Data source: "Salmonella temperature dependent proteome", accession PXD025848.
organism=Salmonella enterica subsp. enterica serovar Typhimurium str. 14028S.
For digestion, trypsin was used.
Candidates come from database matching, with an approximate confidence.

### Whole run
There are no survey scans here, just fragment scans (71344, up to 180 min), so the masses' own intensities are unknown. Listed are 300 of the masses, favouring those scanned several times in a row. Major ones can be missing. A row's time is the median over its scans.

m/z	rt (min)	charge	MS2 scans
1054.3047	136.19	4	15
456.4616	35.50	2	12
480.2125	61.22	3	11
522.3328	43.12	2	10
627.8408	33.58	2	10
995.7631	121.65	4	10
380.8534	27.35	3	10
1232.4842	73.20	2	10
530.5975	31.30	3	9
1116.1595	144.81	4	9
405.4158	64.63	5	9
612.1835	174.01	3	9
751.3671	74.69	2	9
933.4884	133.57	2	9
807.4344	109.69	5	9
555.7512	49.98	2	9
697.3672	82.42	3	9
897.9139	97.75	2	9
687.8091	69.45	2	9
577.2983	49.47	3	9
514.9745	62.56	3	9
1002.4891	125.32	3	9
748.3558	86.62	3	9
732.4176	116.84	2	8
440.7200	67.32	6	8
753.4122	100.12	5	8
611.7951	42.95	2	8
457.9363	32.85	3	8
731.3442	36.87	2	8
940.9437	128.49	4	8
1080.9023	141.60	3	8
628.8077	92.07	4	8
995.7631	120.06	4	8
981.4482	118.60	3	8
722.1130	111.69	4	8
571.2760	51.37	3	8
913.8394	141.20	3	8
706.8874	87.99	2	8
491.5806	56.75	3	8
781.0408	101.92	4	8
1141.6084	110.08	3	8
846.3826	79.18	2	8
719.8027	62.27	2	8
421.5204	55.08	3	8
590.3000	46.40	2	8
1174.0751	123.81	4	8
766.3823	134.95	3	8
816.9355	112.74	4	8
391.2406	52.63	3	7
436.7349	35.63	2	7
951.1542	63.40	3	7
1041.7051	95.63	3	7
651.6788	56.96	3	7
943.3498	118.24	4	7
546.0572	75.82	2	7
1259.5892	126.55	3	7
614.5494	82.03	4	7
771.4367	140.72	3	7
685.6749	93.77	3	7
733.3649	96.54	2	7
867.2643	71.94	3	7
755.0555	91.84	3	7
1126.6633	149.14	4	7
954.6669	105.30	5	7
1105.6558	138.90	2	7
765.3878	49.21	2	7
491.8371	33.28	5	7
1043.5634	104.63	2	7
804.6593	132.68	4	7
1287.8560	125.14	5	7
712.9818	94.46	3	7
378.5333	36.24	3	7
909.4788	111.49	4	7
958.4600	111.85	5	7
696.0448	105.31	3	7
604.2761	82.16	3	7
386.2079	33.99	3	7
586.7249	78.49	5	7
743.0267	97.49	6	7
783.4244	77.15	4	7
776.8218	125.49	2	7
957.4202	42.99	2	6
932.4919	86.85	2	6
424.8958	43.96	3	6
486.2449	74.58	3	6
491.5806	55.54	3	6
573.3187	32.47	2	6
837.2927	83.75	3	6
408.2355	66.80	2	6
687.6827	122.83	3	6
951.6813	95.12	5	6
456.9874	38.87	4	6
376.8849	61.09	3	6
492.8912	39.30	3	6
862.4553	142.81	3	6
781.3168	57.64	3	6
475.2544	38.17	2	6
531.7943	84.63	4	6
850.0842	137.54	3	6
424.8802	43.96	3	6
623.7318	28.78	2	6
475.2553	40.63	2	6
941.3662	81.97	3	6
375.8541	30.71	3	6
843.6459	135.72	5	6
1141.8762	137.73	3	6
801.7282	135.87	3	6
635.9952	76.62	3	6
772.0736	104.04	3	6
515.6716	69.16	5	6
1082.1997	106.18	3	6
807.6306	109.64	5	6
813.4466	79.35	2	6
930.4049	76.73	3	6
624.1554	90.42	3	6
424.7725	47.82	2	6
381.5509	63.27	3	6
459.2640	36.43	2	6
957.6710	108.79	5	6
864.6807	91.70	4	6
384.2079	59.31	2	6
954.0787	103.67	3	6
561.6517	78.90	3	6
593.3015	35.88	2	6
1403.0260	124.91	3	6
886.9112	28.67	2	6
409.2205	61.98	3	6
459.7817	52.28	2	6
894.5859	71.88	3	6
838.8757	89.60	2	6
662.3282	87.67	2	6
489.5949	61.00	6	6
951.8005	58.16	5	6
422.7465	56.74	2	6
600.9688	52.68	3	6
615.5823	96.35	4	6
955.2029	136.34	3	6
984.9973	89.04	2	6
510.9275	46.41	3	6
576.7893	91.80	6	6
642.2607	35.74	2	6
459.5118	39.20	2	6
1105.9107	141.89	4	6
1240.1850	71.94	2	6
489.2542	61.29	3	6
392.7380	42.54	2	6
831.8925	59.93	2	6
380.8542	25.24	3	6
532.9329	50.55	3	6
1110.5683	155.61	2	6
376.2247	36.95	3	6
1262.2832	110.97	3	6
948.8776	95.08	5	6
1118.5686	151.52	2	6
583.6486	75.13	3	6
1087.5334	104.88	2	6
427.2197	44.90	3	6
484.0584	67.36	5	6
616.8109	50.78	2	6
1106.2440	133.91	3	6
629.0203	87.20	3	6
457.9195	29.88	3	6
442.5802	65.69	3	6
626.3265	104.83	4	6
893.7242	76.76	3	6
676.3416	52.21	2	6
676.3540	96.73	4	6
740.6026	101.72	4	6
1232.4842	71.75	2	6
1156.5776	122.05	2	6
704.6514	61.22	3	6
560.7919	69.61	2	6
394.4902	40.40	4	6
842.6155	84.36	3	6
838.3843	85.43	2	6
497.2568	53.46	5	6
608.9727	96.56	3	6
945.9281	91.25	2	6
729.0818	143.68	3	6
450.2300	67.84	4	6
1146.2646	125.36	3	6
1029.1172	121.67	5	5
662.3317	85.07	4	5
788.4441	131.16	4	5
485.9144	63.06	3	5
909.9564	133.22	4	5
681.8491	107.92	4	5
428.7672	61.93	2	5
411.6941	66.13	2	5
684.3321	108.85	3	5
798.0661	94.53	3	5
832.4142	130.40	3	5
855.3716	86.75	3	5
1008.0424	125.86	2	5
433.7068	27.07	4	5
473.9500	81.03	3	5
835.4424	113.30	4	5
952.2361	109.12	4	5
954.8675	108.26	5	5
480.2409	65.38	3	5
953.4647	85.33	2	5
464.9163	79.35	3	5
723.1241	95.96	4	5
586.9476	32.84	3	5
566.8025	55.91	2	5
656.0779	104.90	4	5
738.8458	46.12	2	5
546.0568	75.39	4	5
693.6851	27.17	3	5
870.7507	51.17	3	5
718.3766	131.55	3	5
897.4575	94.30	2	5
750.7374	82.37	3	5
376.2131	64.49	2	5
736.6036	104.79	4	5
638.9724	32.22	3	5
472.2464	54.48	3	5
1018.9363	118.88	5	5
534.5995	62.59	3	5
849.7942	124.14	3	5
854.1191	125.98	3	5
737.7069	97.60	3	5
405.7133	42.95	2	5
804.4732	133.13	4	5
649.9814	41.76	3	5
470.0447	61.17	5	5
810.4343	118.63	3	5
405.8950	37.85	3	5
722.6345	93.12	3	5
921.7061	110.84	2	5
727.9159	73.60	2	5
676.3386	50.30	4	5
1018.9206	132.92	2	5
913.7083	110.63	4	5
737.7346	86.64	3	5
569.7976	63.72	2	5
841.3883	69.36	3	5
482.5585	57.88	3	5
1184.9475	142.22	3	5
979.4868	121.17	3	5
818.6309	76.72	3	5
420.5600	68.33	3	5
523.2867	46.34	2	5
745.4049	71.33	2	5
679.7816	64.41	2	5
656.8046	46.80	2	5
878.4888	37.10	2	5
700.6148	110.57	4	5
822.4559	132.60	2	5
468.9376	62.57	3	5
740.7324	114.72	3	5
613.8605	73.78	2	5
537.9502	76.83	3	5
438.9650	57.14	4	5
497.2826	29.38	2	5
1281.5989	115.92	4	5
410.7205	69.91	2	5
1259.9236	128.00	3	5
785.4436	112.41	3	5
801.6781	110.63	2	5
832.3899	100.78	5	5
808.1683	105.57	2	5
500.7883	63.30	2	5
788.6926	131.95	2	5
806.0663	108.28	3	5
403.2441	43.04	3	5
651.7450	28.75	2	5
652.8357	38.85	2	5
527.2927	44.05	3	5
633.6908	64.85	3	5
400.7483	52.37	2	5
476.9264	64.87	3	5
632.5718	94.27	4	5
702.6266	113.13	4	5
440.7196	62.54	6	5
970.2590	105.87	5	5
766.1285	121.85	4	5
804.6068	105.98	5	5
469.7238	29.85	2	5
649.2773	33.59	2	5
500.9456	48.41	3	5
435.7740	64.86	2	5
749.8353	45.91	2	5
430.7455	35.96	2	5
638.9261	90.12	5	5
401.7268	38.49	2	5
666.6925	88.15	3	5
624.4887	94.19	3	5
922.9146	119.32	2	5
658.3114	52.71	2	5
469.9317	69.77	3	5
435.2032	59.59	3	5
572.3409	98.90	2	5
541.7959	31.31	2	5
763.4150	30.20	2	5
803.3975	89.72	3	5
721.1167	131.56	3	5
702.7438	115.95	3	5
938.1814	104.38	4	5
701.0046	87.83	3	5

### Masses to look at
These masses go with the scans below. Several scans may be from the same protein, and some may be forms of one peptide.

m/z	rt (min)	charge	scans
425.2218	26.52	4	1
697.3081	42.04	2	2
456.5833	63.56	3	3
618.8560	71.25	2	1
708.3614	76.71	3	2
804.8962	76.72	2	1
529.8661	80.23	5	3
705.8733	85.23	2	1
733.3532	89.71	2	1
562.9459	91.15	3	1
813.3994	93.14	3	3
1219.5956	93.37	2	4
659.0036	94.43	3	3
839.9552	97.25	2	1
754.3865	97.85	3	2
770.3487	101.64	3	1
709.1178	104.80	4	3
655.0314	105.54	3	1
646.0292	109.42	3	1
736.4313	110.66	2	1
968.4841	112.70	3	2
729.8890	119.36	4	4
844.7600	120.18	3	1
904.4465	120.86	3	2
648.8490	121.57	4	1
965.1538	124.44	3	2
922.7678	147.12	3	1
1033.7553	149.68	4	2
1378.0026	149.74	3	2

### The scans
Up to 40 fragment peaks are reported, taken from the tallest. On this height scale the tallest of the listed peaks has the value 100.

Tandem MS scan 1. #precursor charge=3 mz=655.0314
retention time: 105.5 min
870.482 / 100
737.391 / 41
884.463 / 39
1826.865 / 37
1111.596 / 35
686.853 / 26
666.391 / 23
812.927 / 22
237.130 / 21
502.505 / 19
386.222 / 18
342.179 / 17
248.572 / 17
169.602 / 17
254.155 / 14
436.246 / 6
Call: VGVNQVVGVNLFDVYRGK - weak
Fragment annotation: 342.179 int. VNQ, 737.391 y6+, 884.463 y7+, 1111.596 y9+

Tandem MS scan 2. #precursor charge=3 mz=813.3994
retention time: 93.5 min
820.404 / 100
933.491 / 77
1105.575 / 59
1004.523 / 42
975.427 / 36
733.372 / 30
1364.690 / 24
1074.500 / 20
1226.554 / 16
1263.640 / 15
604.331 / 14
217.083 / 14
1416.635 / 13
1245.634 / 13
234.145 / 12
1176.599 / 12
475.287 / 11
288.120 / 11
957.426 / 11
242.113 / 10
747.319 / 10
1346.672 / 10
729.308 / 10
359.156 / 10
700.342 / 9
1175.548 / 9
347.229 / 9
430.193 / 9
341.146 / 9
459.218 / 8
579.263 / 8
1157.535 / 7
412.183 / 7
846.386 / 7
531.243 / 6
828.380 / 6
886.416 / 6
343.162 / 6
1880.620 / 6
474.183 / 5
Call: AASEATSEVEVTSATALSEEQLSK - very strong
Fragment annotation: 217.083 int. SE, 234.145 y2+, 288.120 int. ASE, 341.146 b4-H2O+, 347.229 y3+, 359.156 b4+, 412.183 b5-H2O+, 430.193 b5+, 474.183 int. SEEQ, 475.287 y4+, 531.243 b6+, 604.331 y5+, 729.308 b8-H2O+, 733.372 y6+, 747.319 b8+, 820.404 y7+, 828.380 b9-H2O+, 846.386 b9+, 933.491 y8+, 957.426 b10-H2O+, 975.427 b10+, 1004.523 y9+, 1074.500 b11+, 1105.575 y10+, 1157.535 b12-H2O+, 1175.548 b12+, 1176.599 y11+, 1245.634 y12-H2O+, 1263.640 y12+, 1346.672 y13-H2O+, 1364.690 y13+, 1416.635 b15-H2O+

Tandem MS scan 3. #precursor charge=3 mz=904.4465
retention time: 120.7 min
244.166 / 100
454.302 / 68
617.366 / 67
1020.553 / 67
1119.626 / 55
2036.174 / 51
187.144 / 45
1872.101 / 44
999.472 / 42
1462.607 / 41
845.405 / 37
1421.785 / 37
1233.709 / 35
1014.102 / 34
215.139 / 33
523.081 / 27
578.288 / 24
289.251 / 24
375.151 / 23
Call: TIESVEGPYGEEGMIVQQFYPLPK - strong
Fragment annotation: 187.144 a2+, 215.139 b2+, 244.166 y2+, 454.302 y4+, 617.366 y5+, 1020.553 y8+, 1119.626 y9+

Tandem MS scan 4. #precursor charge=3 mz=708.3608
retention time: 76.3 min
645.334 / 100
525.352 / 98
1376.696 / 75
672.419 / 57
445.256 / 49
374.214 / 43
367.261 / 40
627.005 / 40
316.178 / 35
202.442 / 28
Call: RAVVVFSGGQDSTTC(cam)LAQAR - weak
Fragment annotation: 374.214 y3+, 445.256 y4+, 525.352 b5+, 672.419 b6+

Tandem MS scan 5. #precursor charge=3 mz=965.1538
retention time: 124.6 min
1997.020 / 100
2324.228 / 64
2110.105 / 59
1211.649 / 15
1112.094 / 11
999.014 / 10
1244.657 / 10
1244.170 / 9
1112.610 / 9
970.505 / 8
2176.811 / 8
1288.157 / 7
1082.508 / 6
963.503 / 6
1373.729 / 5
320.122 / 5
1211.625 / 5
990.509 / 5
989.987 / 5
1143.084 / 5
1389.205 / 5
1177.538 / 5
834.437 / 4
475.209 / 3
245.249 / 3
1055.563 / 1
Call: FGDSYTLIGSWLINDQPAGIGIREDR - strong
Fragment annotation: 320.122 b3+, 970.505 y17++, 990.509 y18-NH3++, 999.014 y18++, 1055.563 y19++, 1112.094 y20++, 1211.649 y11+, 1244.170 y22++, 1997.020 y18+, 2110.105 y19+, 2324.228 y21+

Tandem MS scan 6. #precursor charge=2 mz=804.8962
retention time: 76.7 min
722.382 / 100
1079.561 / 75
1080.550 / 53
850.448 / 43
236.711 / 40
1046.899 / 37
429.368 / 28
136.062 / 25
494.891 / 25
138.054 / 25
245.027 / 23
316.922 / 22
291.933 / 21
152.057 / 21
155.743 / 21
Call: QSWQTQQPSLYSR - strong
Fragment annotation: 722.382 y6+, 850.448 y7+, 1079.561 y9+

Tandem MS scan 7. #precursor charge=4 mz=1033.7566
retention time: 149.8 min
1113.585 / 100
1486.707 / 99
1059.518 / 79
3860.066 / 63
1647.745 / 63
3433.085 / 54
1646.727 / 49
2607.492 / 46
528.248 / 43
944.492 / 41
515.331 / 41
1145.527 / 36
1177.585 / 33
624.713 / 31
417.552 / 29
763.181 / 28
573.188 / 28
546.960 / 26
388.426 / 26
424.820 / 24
Call: NEQMAELLSGALAPETLAESFIAVC(cam)GEQLDEN(deam)GQNLIR - weak
Fragment annotation: 515.331 y4+, 944.492 y8+, 1059.518 y9+, 1486.707 y13+, 1646.727 y14+

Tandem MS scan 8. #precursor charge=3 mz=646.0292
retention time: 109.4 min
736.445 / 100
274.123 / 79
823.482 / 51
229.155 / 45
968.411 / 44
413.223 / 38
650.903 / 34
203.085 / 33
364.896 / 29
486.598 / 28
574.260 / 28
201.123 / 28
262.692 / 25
Call: MAALIQSGLDLSPIITHR - strong
Fragment annotation: 201.123 int. LS, 203.085 b2+, 274.123 b3+, 413.223 y3+, 736.445 y6+, 823.482 y7+

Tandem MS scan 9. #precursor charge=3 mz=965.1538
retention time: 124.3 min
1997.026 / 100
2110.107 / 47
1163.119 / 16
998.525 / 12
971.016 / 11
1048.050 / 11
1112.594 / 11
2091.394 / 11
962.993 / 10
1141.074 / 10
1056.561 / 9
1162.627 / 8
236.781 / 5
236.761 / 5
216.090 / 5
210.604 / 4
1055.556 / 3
Same precursor as scan 5 and at about the same time. Recurring here: scan 5's y18+, y19+ and y19++.
Call: FGDSYTLIGSWLINDQPAGIGIREDR - weak
Fragment annotation: 1055.556 y19++, 1162.627 y21++, 1163.119 y21++ isotope, 1997.026 y18+, 2110.107 y19+

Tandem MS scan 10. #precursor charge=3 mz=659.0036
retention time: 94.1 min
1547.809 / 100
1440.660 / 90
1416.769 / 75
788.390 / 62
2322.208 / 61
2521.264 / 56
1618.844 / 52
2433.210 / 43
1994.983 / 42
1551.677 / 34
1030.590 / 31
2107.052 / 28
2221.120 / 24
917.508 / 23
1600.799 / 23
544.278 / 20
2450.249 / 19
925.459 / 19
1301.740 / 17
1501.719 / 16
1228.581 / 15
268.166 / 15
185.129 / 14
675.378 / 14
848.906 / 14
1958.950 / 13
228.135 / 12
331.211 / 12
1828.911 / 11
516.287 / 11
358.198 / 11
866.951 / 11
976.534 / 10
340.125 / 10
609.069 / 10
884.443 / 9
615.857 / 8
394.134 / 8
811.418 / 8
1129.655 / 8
Call: AGNNAMDATVLEITKDGVR - very strong
Fragment annotation: 331.211 y3+, 340.125 b4-NH3+, 615.857 y11++, 675.378 y6+, 866.951 y16++, 917.508 y8+, 1030.590 y9+, 1129.655 y10+, 1301.740 y12+, 1416.769 y13+, 1547.809 y14+, 1618.844 y15+, 1828.911 y17-H2O+
Probably mixed in: IAQTLLNLAKQPDAMTHPDGMQIK, charge 4, m/z 659.35; its peaks: 185.129 b2+, 925.459 y8+, 1228.581 y11+, 1440.660 y13+, 1994.983 y18+, 2322.208 y21+, 2450.249 y22+

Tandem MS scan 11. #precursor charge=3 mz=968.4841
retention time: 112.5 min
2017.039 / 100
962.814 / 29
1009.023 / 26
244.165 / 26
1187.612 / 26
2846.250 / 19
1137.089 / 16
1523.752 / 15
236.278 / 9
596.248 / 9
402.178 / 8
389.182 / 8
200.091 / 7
Call: QSWQTQQPSLYSRLDLAWDGIGEPK - weak
Fragment annotation: 244.165 y2+, 402.178 b3+, 962.814 precursor-NH3+++, 1009.023 y18++, 1137.089 y20++, 1187.612 y21++, 2017.039 y18+

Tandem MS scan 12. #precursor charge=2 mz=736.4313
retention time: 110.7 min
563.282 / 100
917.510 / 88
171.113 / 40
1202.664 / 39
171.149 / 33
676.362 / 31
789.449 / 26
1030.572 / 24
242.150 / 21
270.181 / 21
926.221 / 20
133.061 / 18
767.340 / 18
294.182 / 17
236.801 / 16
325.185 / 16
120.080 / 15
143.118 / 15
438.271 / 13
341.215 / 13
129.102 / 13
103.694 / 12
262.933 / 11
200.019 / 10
Call: VAVATIGAILPGDFK - very strong
Fragment annotation: 120.080 imm. F, 129.102 y1-H2O+, 143.118 a2+, 171.113 b2+, 242.150 int. AVA, 270.181 b3+, 294.182 y2+, 341.215 b4+, 563.282 y5+, 676.362 y6+, 789.449 y7+, 917.510 y9+, 1202.664 y12+

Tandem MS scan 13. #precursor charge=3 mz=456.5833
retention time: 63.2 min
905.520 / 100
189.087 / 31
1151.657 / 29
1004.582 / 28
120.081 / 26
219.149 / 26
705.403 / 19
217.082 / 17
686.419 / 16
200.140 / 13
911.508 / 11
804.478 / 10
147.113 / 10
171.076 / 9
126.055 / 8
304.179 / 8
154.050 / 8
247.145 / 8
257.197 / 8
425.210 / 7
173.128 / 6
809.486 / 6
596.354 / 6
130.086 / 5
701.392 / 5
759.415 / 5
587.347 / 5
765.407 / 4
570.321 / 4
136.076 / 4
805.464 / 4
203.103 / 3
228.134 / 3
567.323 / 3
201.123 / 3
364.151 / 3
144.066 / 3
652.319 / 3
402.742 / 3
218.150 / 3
Call: SEFVTVARPYAK - very strong
Fragment annotation: 120.081 imm. F, 130.086 y1-NH3+, 136.076 imm. Y, 147.113 y1+, 189.087 a2+, 200.140 y2-H2O+, 201.123 y2-NH3+, 217.082 b2+, 218.150 y2+, 219.149 int. FV-CO, 247.145 int. FV, 364.151 b3+, 402.742 y7++, 567.323 y10-H2O++, 705.403 y6+, 804.478 y7+, 905.520 y8+, 1004.582 y9+, 1151.657 y10+

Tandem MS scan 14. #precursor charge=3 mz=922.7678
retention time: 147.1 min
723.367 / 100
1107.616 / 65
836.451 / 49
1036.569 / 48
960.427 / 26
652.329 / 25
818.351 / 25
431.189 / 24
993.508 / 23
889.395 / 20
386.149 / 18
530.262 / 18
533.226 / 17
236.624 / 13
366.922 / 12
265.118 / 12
Call: GC(cam)PAFDVAAAC(cam)AGFTYALSIADQYVK - strong
Fragment annotation: 265.118 int. TY, 386.149 b4+, 431.189 int. PAFD, 530.262 int. PAFDV, 652.329 y5+, 723.367 y6+, 818.351 b8+, 836.451 y7+, 889.395 b9+, 960.427 b10+, 1036.569 y9+, 1107.616 y10+

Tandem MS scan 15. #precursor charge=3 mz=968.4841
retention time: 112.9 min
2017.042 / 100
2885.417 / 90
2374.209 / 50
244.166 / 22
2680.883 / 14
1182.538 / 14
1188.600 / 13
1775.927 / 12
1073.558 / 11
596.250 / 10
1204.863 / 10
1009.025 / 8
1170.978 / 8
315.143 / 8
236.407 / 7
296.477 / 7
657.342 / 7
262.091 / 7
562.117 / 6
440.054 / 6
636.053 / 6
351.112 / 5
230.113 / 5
Call: QSWQTQQPSLYSRLDLAWDGIGEPK - weak
Fragment annotation: 230.113 int. QT, 244.166 y2+, 315.143 int. WQ, 657.342 y12++, 1009.025 y18++, 2017.042 y18+, 2374.209 y21+

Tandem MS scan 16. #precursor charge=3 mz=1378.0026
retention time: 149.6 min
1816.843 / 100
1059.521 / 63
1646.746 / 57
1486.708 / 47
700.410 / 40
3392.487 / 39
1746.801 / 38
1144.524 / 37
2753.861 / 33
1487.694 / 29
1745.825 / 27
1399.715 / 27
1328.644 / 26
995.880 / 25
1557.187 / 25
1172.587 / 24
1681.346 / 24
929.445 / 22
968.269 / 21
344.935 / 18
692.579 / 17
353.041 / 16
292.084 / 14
Call: NEQMAELLSGALAPETLAESFIAVC(cam)GEQLDEN(deam)GQNLIR - strong
Fragment annotation: 700.410 y6+, 929.445 b8+, 1059.521 y9+, 1144.524 b11+, 1172.587 y10+, 1328.644 b13+, 1486.708 y13+, 1646.746 y14+, 1745.825 y15+, 1816.843 y16+

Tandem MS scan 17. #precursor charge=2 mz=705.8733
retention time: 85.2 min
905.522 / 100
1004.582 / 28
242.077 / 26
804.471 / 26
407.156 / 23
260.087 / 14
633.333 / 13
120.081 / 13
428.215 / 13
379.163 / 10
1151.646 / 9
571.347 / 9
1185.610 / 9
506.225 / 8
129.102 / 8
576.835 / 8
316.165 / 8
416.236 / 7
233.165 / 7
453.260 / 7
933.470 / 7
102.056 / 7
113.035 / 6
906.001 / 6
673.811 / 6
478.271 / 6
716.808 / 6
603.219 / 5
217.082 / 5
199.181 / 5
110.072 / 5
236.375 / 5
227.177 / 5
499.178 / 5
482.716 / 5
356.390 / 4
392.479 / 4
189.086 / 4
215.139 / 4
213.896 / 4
Call: (carb)-SEFVTVARPYAK - weak
Fragment annotation: 102.056 imm. E, 120.081 imm. F, 129.102 y1-H2O+, 242.077 b2-H2O+, 260.087 b2+, 379.163 a3+, 407.156 b3+, 453.260 y8++, 478.271 y4+, 506.225 b4+, 804.471 y7+, 905.522 y8+, 933.470 b8+, 1004.582 y9+, 1151.646 y10+

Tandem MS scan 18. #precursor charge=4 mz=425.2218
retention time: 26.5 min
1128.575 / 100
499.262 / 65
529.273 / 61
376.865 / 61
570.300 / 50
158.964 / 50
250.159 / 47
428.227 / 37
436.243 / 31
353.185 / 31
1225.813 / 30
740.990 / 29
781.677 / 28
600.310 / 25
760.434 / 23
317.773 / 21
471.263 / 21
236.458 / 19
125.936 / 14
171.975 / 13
Call: REAAAAAGEKEDAPRR - strong
Fragment annotation: 250.159 y4++, 353.185 y9+++, 376.865 y10+++, 428.227 b4+, 436.243 y7++, 499.262 b5+, 529.273 y9++, 570.300 b6+, 600.310 y11++, 1128.575 y10+

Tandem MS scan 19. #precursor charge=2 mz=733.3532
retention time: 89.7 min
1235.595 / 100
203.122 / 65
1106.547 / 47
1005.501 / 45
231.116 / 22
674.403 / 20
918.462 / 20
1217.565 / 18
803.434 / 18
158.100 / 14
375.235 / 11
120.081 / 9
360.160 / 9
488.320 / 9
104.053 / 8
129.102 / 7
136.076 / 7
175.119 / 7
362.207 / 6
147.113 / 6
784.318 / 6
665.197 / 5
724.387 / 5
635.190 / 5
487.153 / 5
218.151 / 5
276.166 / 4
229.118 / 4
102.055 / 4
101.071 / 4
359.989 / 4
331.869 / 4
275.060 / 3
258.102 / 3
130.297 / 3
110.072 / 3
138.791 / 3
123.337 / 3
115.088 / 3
Call: MVETSDEWIVTR - very strong
Fragment annotation: 102.055 imm. E, 104.053 imm. M, 175.119 y1+, 203.122 a2+, 229.118 int. VE, 231.116 b2+, 276.166 y2+, 360.160 b3+, 375.235 y3+, 488.320 y4+, 674.403 y5+, 803.434 y6+, 918.462 y7+, 1005.501 y8+, 1106.547 y9+, 1235.595 y10+

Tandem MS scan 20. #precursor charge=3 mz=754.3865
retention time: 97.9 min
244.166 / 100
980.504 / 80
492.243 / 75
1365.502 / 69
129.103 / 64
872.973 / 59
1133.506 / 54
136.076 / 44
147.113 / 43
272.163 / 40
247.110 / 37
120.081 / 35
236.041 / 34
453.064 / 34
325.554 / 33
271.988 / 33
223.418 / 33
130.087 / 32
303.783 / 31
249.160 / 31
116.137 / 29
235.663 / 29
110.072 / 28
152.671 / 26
Call: not identified

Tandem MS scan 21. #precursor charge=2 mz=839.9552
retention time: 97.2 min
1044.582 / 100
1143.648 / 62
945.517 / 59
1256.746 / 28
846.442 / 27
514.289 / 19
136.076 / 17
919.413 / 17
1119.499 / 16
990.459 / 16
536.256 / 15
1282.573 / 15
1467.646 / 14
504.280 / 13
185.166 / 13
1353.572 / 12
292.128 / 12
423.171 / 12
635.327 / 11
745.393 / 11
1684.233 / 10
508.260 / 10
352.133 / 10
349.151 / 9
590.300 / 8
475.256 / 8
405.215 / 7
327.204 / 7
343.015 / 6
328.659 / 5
Call: MGYALVVVTNQSGIAR - strong
Fragment annotation: 136.076 imm. Y, 292.128 int. GYA, 352.133 b3+, 405.215 int. GYAL, 423.171 b4+, 508.260 a5+, 514.289 y10-NH3++, 536.256 b5+, 635.327 b6+, 745.393 y7+, 846.442 y8+, 945.517 y9+, 1044.582 y10+, 1143.648 y11+, 1256.746 y12+
Probably mixed in: IVNAYEAWEEAEQK, charge 2, m/z 840.40; its peaks: 327.204 b3+, 475.256 y4+, 919.413 y7+, 990.459 y8+, 1119.499 y9+, 1467.646 y12+

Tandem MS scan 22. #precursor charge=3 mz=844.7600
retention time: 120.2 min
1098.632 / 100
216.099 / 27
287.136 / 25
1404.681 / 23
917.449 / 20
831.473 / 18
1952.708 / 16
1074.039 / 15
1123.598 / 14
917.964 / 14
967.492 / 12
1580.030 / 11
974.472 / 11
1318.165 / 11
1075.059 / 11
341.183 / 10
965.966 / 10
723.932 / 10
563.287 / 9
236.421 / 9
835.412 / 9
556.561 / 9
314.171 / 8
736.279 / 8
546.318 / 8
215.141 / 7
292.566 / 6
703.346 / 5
Call: TNAVDVVLMDMNMPGIGGLEATRK - strong
Fragment annotation: 216.099 b2+, 287.136 b3+, 314.171 int. VDV, 831.473 y8+, 917.449 y17++, 1074.039 y20++, 1098.632 y11+

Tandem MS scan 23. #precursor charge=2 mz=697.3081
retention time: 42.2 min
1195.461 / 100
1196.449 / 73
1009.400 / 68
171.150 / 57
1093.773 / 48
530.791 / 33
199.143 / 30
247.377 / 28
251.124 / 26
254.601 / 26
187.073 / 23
Call: VVGEAC(cam)C(cam)GEDAVK - weak
Fragment annotation: 171.150 a2+, 187.073 int. GE, 199.143 b2+, 1009.400 y9+, 1195.461 y11+

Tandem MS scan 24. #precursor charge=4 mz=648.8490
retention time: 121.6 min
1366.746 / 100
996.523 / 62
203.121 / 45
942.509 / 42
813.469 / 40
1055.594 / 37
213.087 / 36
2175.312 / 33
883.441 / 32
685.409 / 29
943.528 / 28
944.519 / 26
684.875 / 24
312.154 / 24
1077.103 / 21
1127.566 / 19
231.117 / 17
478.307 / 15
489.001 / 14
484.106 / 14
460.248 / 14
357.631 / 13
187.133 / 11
Call: VMAENNRLNALPDVLEQFIHLR - strong
Fragment annotation: 203.121 a2+, 213.087 int. PD, 231.117 b2+, 312.154 int. PDV, 685.409 y5+, 813.469 y6+, 942.509 y7+, 1055.594 y8+, 1366.746 y11+

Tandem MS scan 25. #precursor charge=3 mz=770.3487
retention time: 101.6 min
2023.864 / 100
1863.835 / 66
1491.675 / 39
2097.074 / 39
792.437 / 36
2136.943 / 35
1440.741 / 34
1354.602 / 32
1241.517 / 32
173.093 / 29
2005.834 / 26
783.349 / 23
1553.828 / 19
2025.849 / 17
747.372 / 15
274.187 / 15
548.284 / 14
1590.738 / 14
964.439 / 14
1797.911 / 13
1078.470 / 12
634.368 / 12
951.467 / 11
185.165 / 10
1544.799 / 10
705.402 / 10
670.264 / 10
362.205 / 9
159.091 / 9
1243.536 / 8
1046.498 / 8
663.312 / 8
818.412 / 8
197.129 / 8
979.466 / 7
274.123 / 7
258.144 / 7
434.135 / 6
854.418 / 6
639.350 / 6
Call: TAIC(cam)GTDVHIYNWDDWSQK - very strong
Fragment annotation: 159.091 imm. W, 173.093 b2+, 258.144 y2-NH3+, 274.123 int. IC(cam), 362.205 y3+, 434.135 int. C(cam)GTD, 548.284 y4+, 663.312 y5+, 1078.470 y8+, 1241.517 y9+, 1354.602 y10+, 1491.675 y11+, 1590.738 y12+, 1863.835 y15+, 2023.864 y16+, 2136.943 y17+

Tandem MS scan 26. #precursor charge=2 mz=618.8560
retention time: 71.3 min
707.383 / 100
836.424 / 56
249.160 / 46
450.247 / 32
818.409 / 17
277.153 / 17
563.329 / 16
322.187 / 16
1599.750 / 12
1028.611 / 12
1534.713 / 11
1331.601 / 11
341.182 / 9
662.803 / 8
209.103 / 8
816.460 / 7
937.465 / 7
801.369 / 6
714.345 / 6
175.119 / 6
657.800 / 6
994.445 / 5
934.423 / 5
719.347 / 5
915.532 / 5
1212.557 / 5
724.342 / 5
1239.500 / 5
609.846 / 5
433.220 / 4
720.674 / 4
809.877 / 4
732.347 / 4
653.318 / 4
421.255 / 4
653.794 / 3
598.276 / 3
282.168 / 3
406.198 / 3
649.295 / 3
Call: HALVVGSDVLAR - strong
Fragment annotation: 175.119 y1+, 209.103 b2+, 322.187 b3+, 421.255 b4+, 609.846 precursor-H2O++, 816.460 y8+, 915.532 y9+, 1028.611 y10+
Probably mixed in: YLEENREKDGVNSTESGLQFR, charge 4, m/z 618.55; its peaks: 277.153 b2+, 406.198 b3+, 450.247 y3+, 563.329 y4+, 707.383 y6+, 836.424 y7+, 934.423 b7+, 1534.713 b13+

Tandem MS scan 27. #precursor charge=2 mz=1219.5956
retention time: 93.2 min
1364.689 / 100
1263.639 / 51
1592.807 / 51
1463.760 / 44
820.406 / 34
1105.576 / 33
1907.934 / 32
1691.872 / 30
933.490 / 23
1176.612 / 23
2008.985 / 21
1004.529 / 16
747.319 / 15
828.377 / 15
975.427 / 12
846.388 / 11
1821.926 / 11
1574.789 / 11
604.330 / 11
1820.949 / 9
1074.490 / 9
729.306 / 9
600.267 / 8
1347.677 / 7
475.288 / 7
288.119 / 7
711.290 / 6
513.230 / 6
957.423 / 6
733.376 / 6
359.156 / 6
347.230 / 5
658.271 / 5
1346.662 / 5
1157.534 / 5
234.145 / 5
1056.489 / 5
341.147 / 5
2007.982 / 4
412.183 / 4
Same neutral mass as scan 2, at another charge and at about the same time. Recurring here: scan 2's y6+, y7+, y8+, y9+, y10+, y11+, y12+ and y13+.
Call: AASEATSEVEVTSATALSEEQLSK - very strong
Fragment annotation: 234.145 y2+, 288.119 int. ASE, 341.147 b4-H2O+, 347.230 y3+, 359.156 b4+, 412.183 b5-H2O+, 475.288 y4+, 513.230 b6-H2O+, 600.267 b7-H2O+, 604.330 y5+, 729.306 b8-H2O+, 733.376 y6+, 747.319 b8+, 820.406 y7+, 828.377 b9-H2O+, 846.388 b9+, 933.490 y8+, 957.423 b10-H2O+, 975.427 b10+, 1004.529 y9+, 1056.489 b11-H2O+, 1074.490 b11+, 1105.576 y10+, 1157.534 b12-H2O+, 1176.612 y11+, 1263.639 y12+, 1347.677 y13-NH3+, 1364.689 y13+, 1463.760 y14+, 1574.789 y15-H2O+, 1592.807 y15+, 1691.872 y16+, 1907.934 y18+, 2008.985 y19+

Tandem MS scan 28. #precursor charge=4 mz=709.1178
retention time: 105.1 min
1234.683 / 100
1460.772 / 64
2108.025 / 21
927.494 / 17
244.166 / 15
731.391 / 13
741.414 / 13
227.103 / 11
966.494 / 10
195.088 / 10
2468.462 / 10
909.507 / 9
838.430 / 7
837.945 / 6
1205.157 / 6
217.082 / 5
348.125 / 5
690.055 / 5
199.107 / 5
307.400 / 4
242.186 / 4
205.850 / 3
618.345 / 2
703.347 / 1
Call: LKAEEGIWMTDVPEPEVGHNDLLIK - strong
Fragment annotation: 195.088 int. GH, 199.107 int. PE-CO, 217.082 int. TD, 227.103 int. PE, 242.186 b2+, 348.125 int. MTD, 741.414 b7+, 837.945 y15++, 909.507 y8+, 927.494 b8+, 1234.683 y11+, 1460.772 y13+

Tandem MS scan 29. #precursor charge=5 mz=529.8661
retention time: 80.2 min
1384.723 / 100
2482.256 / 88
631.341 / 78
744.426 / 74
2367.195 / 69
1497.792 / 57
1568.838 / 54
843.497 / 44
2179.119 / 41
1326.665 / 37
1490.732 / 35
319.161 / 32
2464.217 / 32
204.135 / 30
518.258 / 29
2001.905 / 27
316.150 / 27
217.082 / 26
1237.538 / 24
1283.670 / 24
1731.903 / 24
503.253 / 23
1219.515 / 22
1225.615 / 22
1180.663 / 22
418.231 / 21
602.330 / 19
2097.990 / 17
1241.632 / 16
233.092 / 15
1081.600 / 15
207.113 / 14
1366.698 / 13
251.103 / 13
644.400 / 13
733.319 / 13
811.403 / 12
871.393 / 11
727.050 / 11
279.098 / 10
Call: none found
Part of the spectrum fits: TDVLIDEVR, charge 2, m/z 530.29; its peaks: 217.082 b2+, 316.150 b3+, 518.258 y4+, 631.341 y5+, 744.426 y6+, 843.497 y7+

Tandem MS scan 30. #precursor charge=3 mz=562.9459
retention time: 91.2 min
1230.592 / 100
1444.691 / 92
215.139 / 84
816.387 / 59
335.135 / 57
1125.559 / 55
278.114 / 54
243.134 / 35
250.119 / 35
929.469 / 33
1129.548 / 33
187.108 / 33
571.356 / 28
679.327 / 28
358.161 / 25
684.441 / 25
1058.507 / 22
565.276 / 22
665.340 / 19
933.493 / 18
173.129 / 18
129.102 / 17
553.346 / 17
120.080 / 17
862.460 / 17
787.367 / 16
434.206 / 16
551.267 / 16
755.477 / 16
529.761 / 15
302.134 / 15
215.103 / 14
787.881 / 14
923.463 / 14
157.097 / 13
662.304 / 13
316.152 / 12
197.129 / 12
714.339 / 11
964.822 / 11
Call: LEDVTAELHQMC(cam)LK - very strong
Fragment annotation: 129.102 y1-H2O+, 187.108 int. DV-CO, 215.103 int. DV, 215.139 a2+, 243.134 b2+, 302.134 int. TAE, 316.152 int. DVT, 358.161 b3+, 529.761 y8++, 551.267 y4+, 565.276 y9++, 662.304 y5-NH3+, 665.340 y11++, 679.327 y5+, 714.339 y12-NH3++, 787.367 y13++, 816.387 y6+, 929.469 y7+, 1058.507 y8+, 1129.548 y9+, 1230.592 y10+, 1444.691 y12+
Probably mixed in: RVTITIAADSIETAVK, charge 3, m/z 563.33; its peaks: 571.356 b5+, 684.441 b6+, 755.477 b7+, 933.493 y9+

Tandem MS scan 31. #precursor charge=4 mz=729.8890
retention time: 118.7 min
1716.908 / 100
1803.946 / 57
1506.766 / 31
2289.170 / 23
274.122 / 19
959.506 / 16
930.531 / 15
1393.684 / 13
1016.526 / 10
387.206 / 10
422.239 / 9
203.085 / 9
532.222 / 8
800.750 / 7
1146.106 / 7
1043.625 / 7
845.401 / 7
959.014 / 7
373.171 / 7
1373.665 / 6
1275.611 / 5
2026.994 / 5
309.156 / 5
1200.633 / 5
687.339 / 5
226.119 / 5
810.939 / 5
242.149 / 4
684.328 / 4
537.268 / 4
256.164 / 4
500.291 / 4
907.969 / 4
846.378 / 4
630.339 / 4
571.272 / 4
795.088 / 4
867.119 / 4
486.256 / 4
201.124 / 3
Against scan 8, the neutral mass is about 980.46 Da heavier. The peaks in common include scan 8's b2+ and b3+. Shifted by that mass: scan 8's y3+ to 1393.684 (y11+ here), y6+ to 1716.908 (y14+ here), y7+ to 1803.946 (y15+ here).
Call: MAALIQSGLDLSPIITHRFSIDDFQK - very strong
Fragment annotation: 201.124 int. LS, 203.085 b2+, 242.149 int. IQ, 256.164 int. AAL, 274.122 b3+, 373.171 int. SGLD, 387.206 b4+, 422.239 y3+, 500.291 b5+, 537.268 y4+, 959.014 y16++, 1016.526 y17++, 1200.633 b12+, 1275.611 y10-NH3+, 1393.684 y11+, 1506.766 y12+, 1716.908 y14+, 1803.946 y15+, 2289.170 y20+

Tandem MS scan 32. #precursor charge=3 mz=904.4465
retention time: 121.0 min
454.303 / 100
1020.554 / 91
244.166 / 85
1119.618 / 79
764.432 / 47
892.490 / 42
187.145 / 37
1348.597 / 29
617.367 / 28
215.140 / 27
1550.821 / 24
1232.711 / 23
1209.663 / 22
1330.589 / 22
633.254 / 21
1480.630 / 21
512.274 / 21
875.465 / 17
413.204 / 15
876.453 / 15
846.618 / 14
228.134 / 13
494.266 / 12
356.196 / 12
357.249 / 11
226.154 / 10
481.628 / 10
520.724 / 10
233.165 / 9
Same precursor as scan 3 and at about the same time. Shared peaks include that scan's b2+, y2+, y4+, y5+, y8+ and y9+.
Call: TIESVEGPYGEEGMIVQQFYPLPK - strong
Fragment annotation: 187.145 a2+, 215.140 b2+, 226.154 y2-H2O+, 228.134 int. VQ, 244.166 y2+, 356.196 int. VQQ, 357.249 y3+, 413.204 b4-H2O+, 454.303 y4+, 512.274 b5-H2O+, 617.367 y5+, 633.254 int. PYGEEG, 764.432 y6+, 875.465 y7-NH3+, 892.490 y7+, 1020.554 y8+, 1119.618 y9+, 1232.711 y10+, 1330.589 b13-H2O+, 1348.597 b13+

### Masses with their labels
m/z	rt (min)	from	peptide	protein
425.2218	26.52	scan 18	REAAAAAGEKEDAPRR	proQ
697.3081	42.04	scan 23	VVGEAC(cam)C(cam)GEDAVK (uncertain)	uvrY, if the peptide is right
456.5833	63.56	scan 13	SEFVTVARPYAK	atpH
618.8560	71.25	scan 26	HALVVGSDVLAR	fabH
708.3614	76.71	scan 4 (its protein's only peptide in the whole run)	RAVVVFSGGQDSTTC(cam)LAQAR (uncertain)	queC, if the peptide is right (rests on one peptide)
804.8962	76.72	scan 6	QSWQTQQPSLYSR	ygiC
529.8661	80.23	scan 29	unassigned	-
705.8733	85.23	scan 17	(carb)-SEFVTVARPYAK (only a guess)	atpH, if the peptide is right
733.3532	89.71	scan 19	MVETSDEWIVTR	fabH
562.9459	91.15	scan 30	LEDVTAELHQMC(cam)LK	ygiC
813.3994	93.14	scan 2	AASEATSEVEVTSATALSEEQLSK	atpH
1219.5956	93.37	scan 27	AASEATSEVEVTSATALSEEQLSK	atpH
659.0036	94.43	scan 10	AGNNAMDATVLEITKDGVR	proQ
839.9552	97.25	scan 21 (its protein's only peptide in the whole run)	MGYALVVVTNQSGIAR	gmhB (rests on one peptide)
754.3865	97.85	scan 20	unassigned	-
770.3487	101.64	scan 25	TAIC(cam)GTDVHIYNWDDWSQK	tdh
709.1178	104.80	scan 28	LKAEEGIWMTDVPEPEVGHNDLLIK	tdh
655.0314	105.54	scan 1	VGVNQVVGVNLFDVYRGK (uncertain)	pheT, if the peptide is right
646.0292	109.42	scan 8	MAALIQSGLDLSPIITHR	tdh
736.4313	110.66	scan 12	VAVATIGAILPGDFK	pheT
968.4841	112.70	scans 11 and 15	QSWQTQQPSLYSRLDLAWDGIGEPK (uncertain)	ygiC, if the peptide is right
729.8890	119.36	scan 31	MAALIQSGLDLSPIITHRFSIDDFQK	tdh
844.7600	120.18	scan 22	TNAVDVVLMDMNMPGIGGLEATRK	uvrY
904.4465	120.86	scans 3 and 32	TIESVEGPYGEEGMIVQQFYPLPK	ygiC
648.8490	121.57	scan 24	VMAENNRLNALPDVLEQFIHLR	atpH
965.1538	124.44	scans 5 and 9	FGDSYTLIGSWLINDQPAGIGIREDR	ygiC
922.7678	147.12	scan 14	GC(cam)PAFDVAAAC(cam)AGFTYALSIADQYVK	fabH
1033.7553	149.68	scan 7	NEQMAELLSGALAPETLAESFIAVC(cam)GEQLDEN(deam)GQNLIR (uncertain)	atpH, if the peptide is right
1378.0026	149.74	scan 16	NEQMAELLSGALAPETLAESFIAVC(cam)GEQLDEN(deam)GQNLIR	atpH

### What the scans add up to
- Scans 2, 13, 16, 24 and 27: 4 peptides of ATP synthase subunit delta (atpH, Q7CPE5). These scans cover residues 2-13 and 41-124 of its 177 residues. Scans 7 and 17 may belong here too.
- Scans 3, 5, 6, 30 and 32: 4 peptides of Glutathionylspermidine synthase (ygiC, A0A0F6B6W8). These scans cover residues 48-61, 88-100 and 320-369 of its 387 residues. Scans 9, 11 and 15 may belong here too.
- Scans 8, 25, 28 and 31: 4 peptides of L-threonine 3-dehydrogenase (tdh, Q8ZL52). These scans cover residues 7-31, 35-53 and 298-323 of its 341 residues.
- Scans 10 and 18: 2 peptides of RNA chaperone ProQ (proQ, P60317). These scans cover residues 122-137 and 192-210 of its 228 residues.
- Scans 14, 19 and 26: 3 peptides of Beta-ketoacyl-[acyl-carrier-protein] synthase III (fabH, O85139). These scans cover residues 25-36, 102-127 and 133-144 of its 317 residues.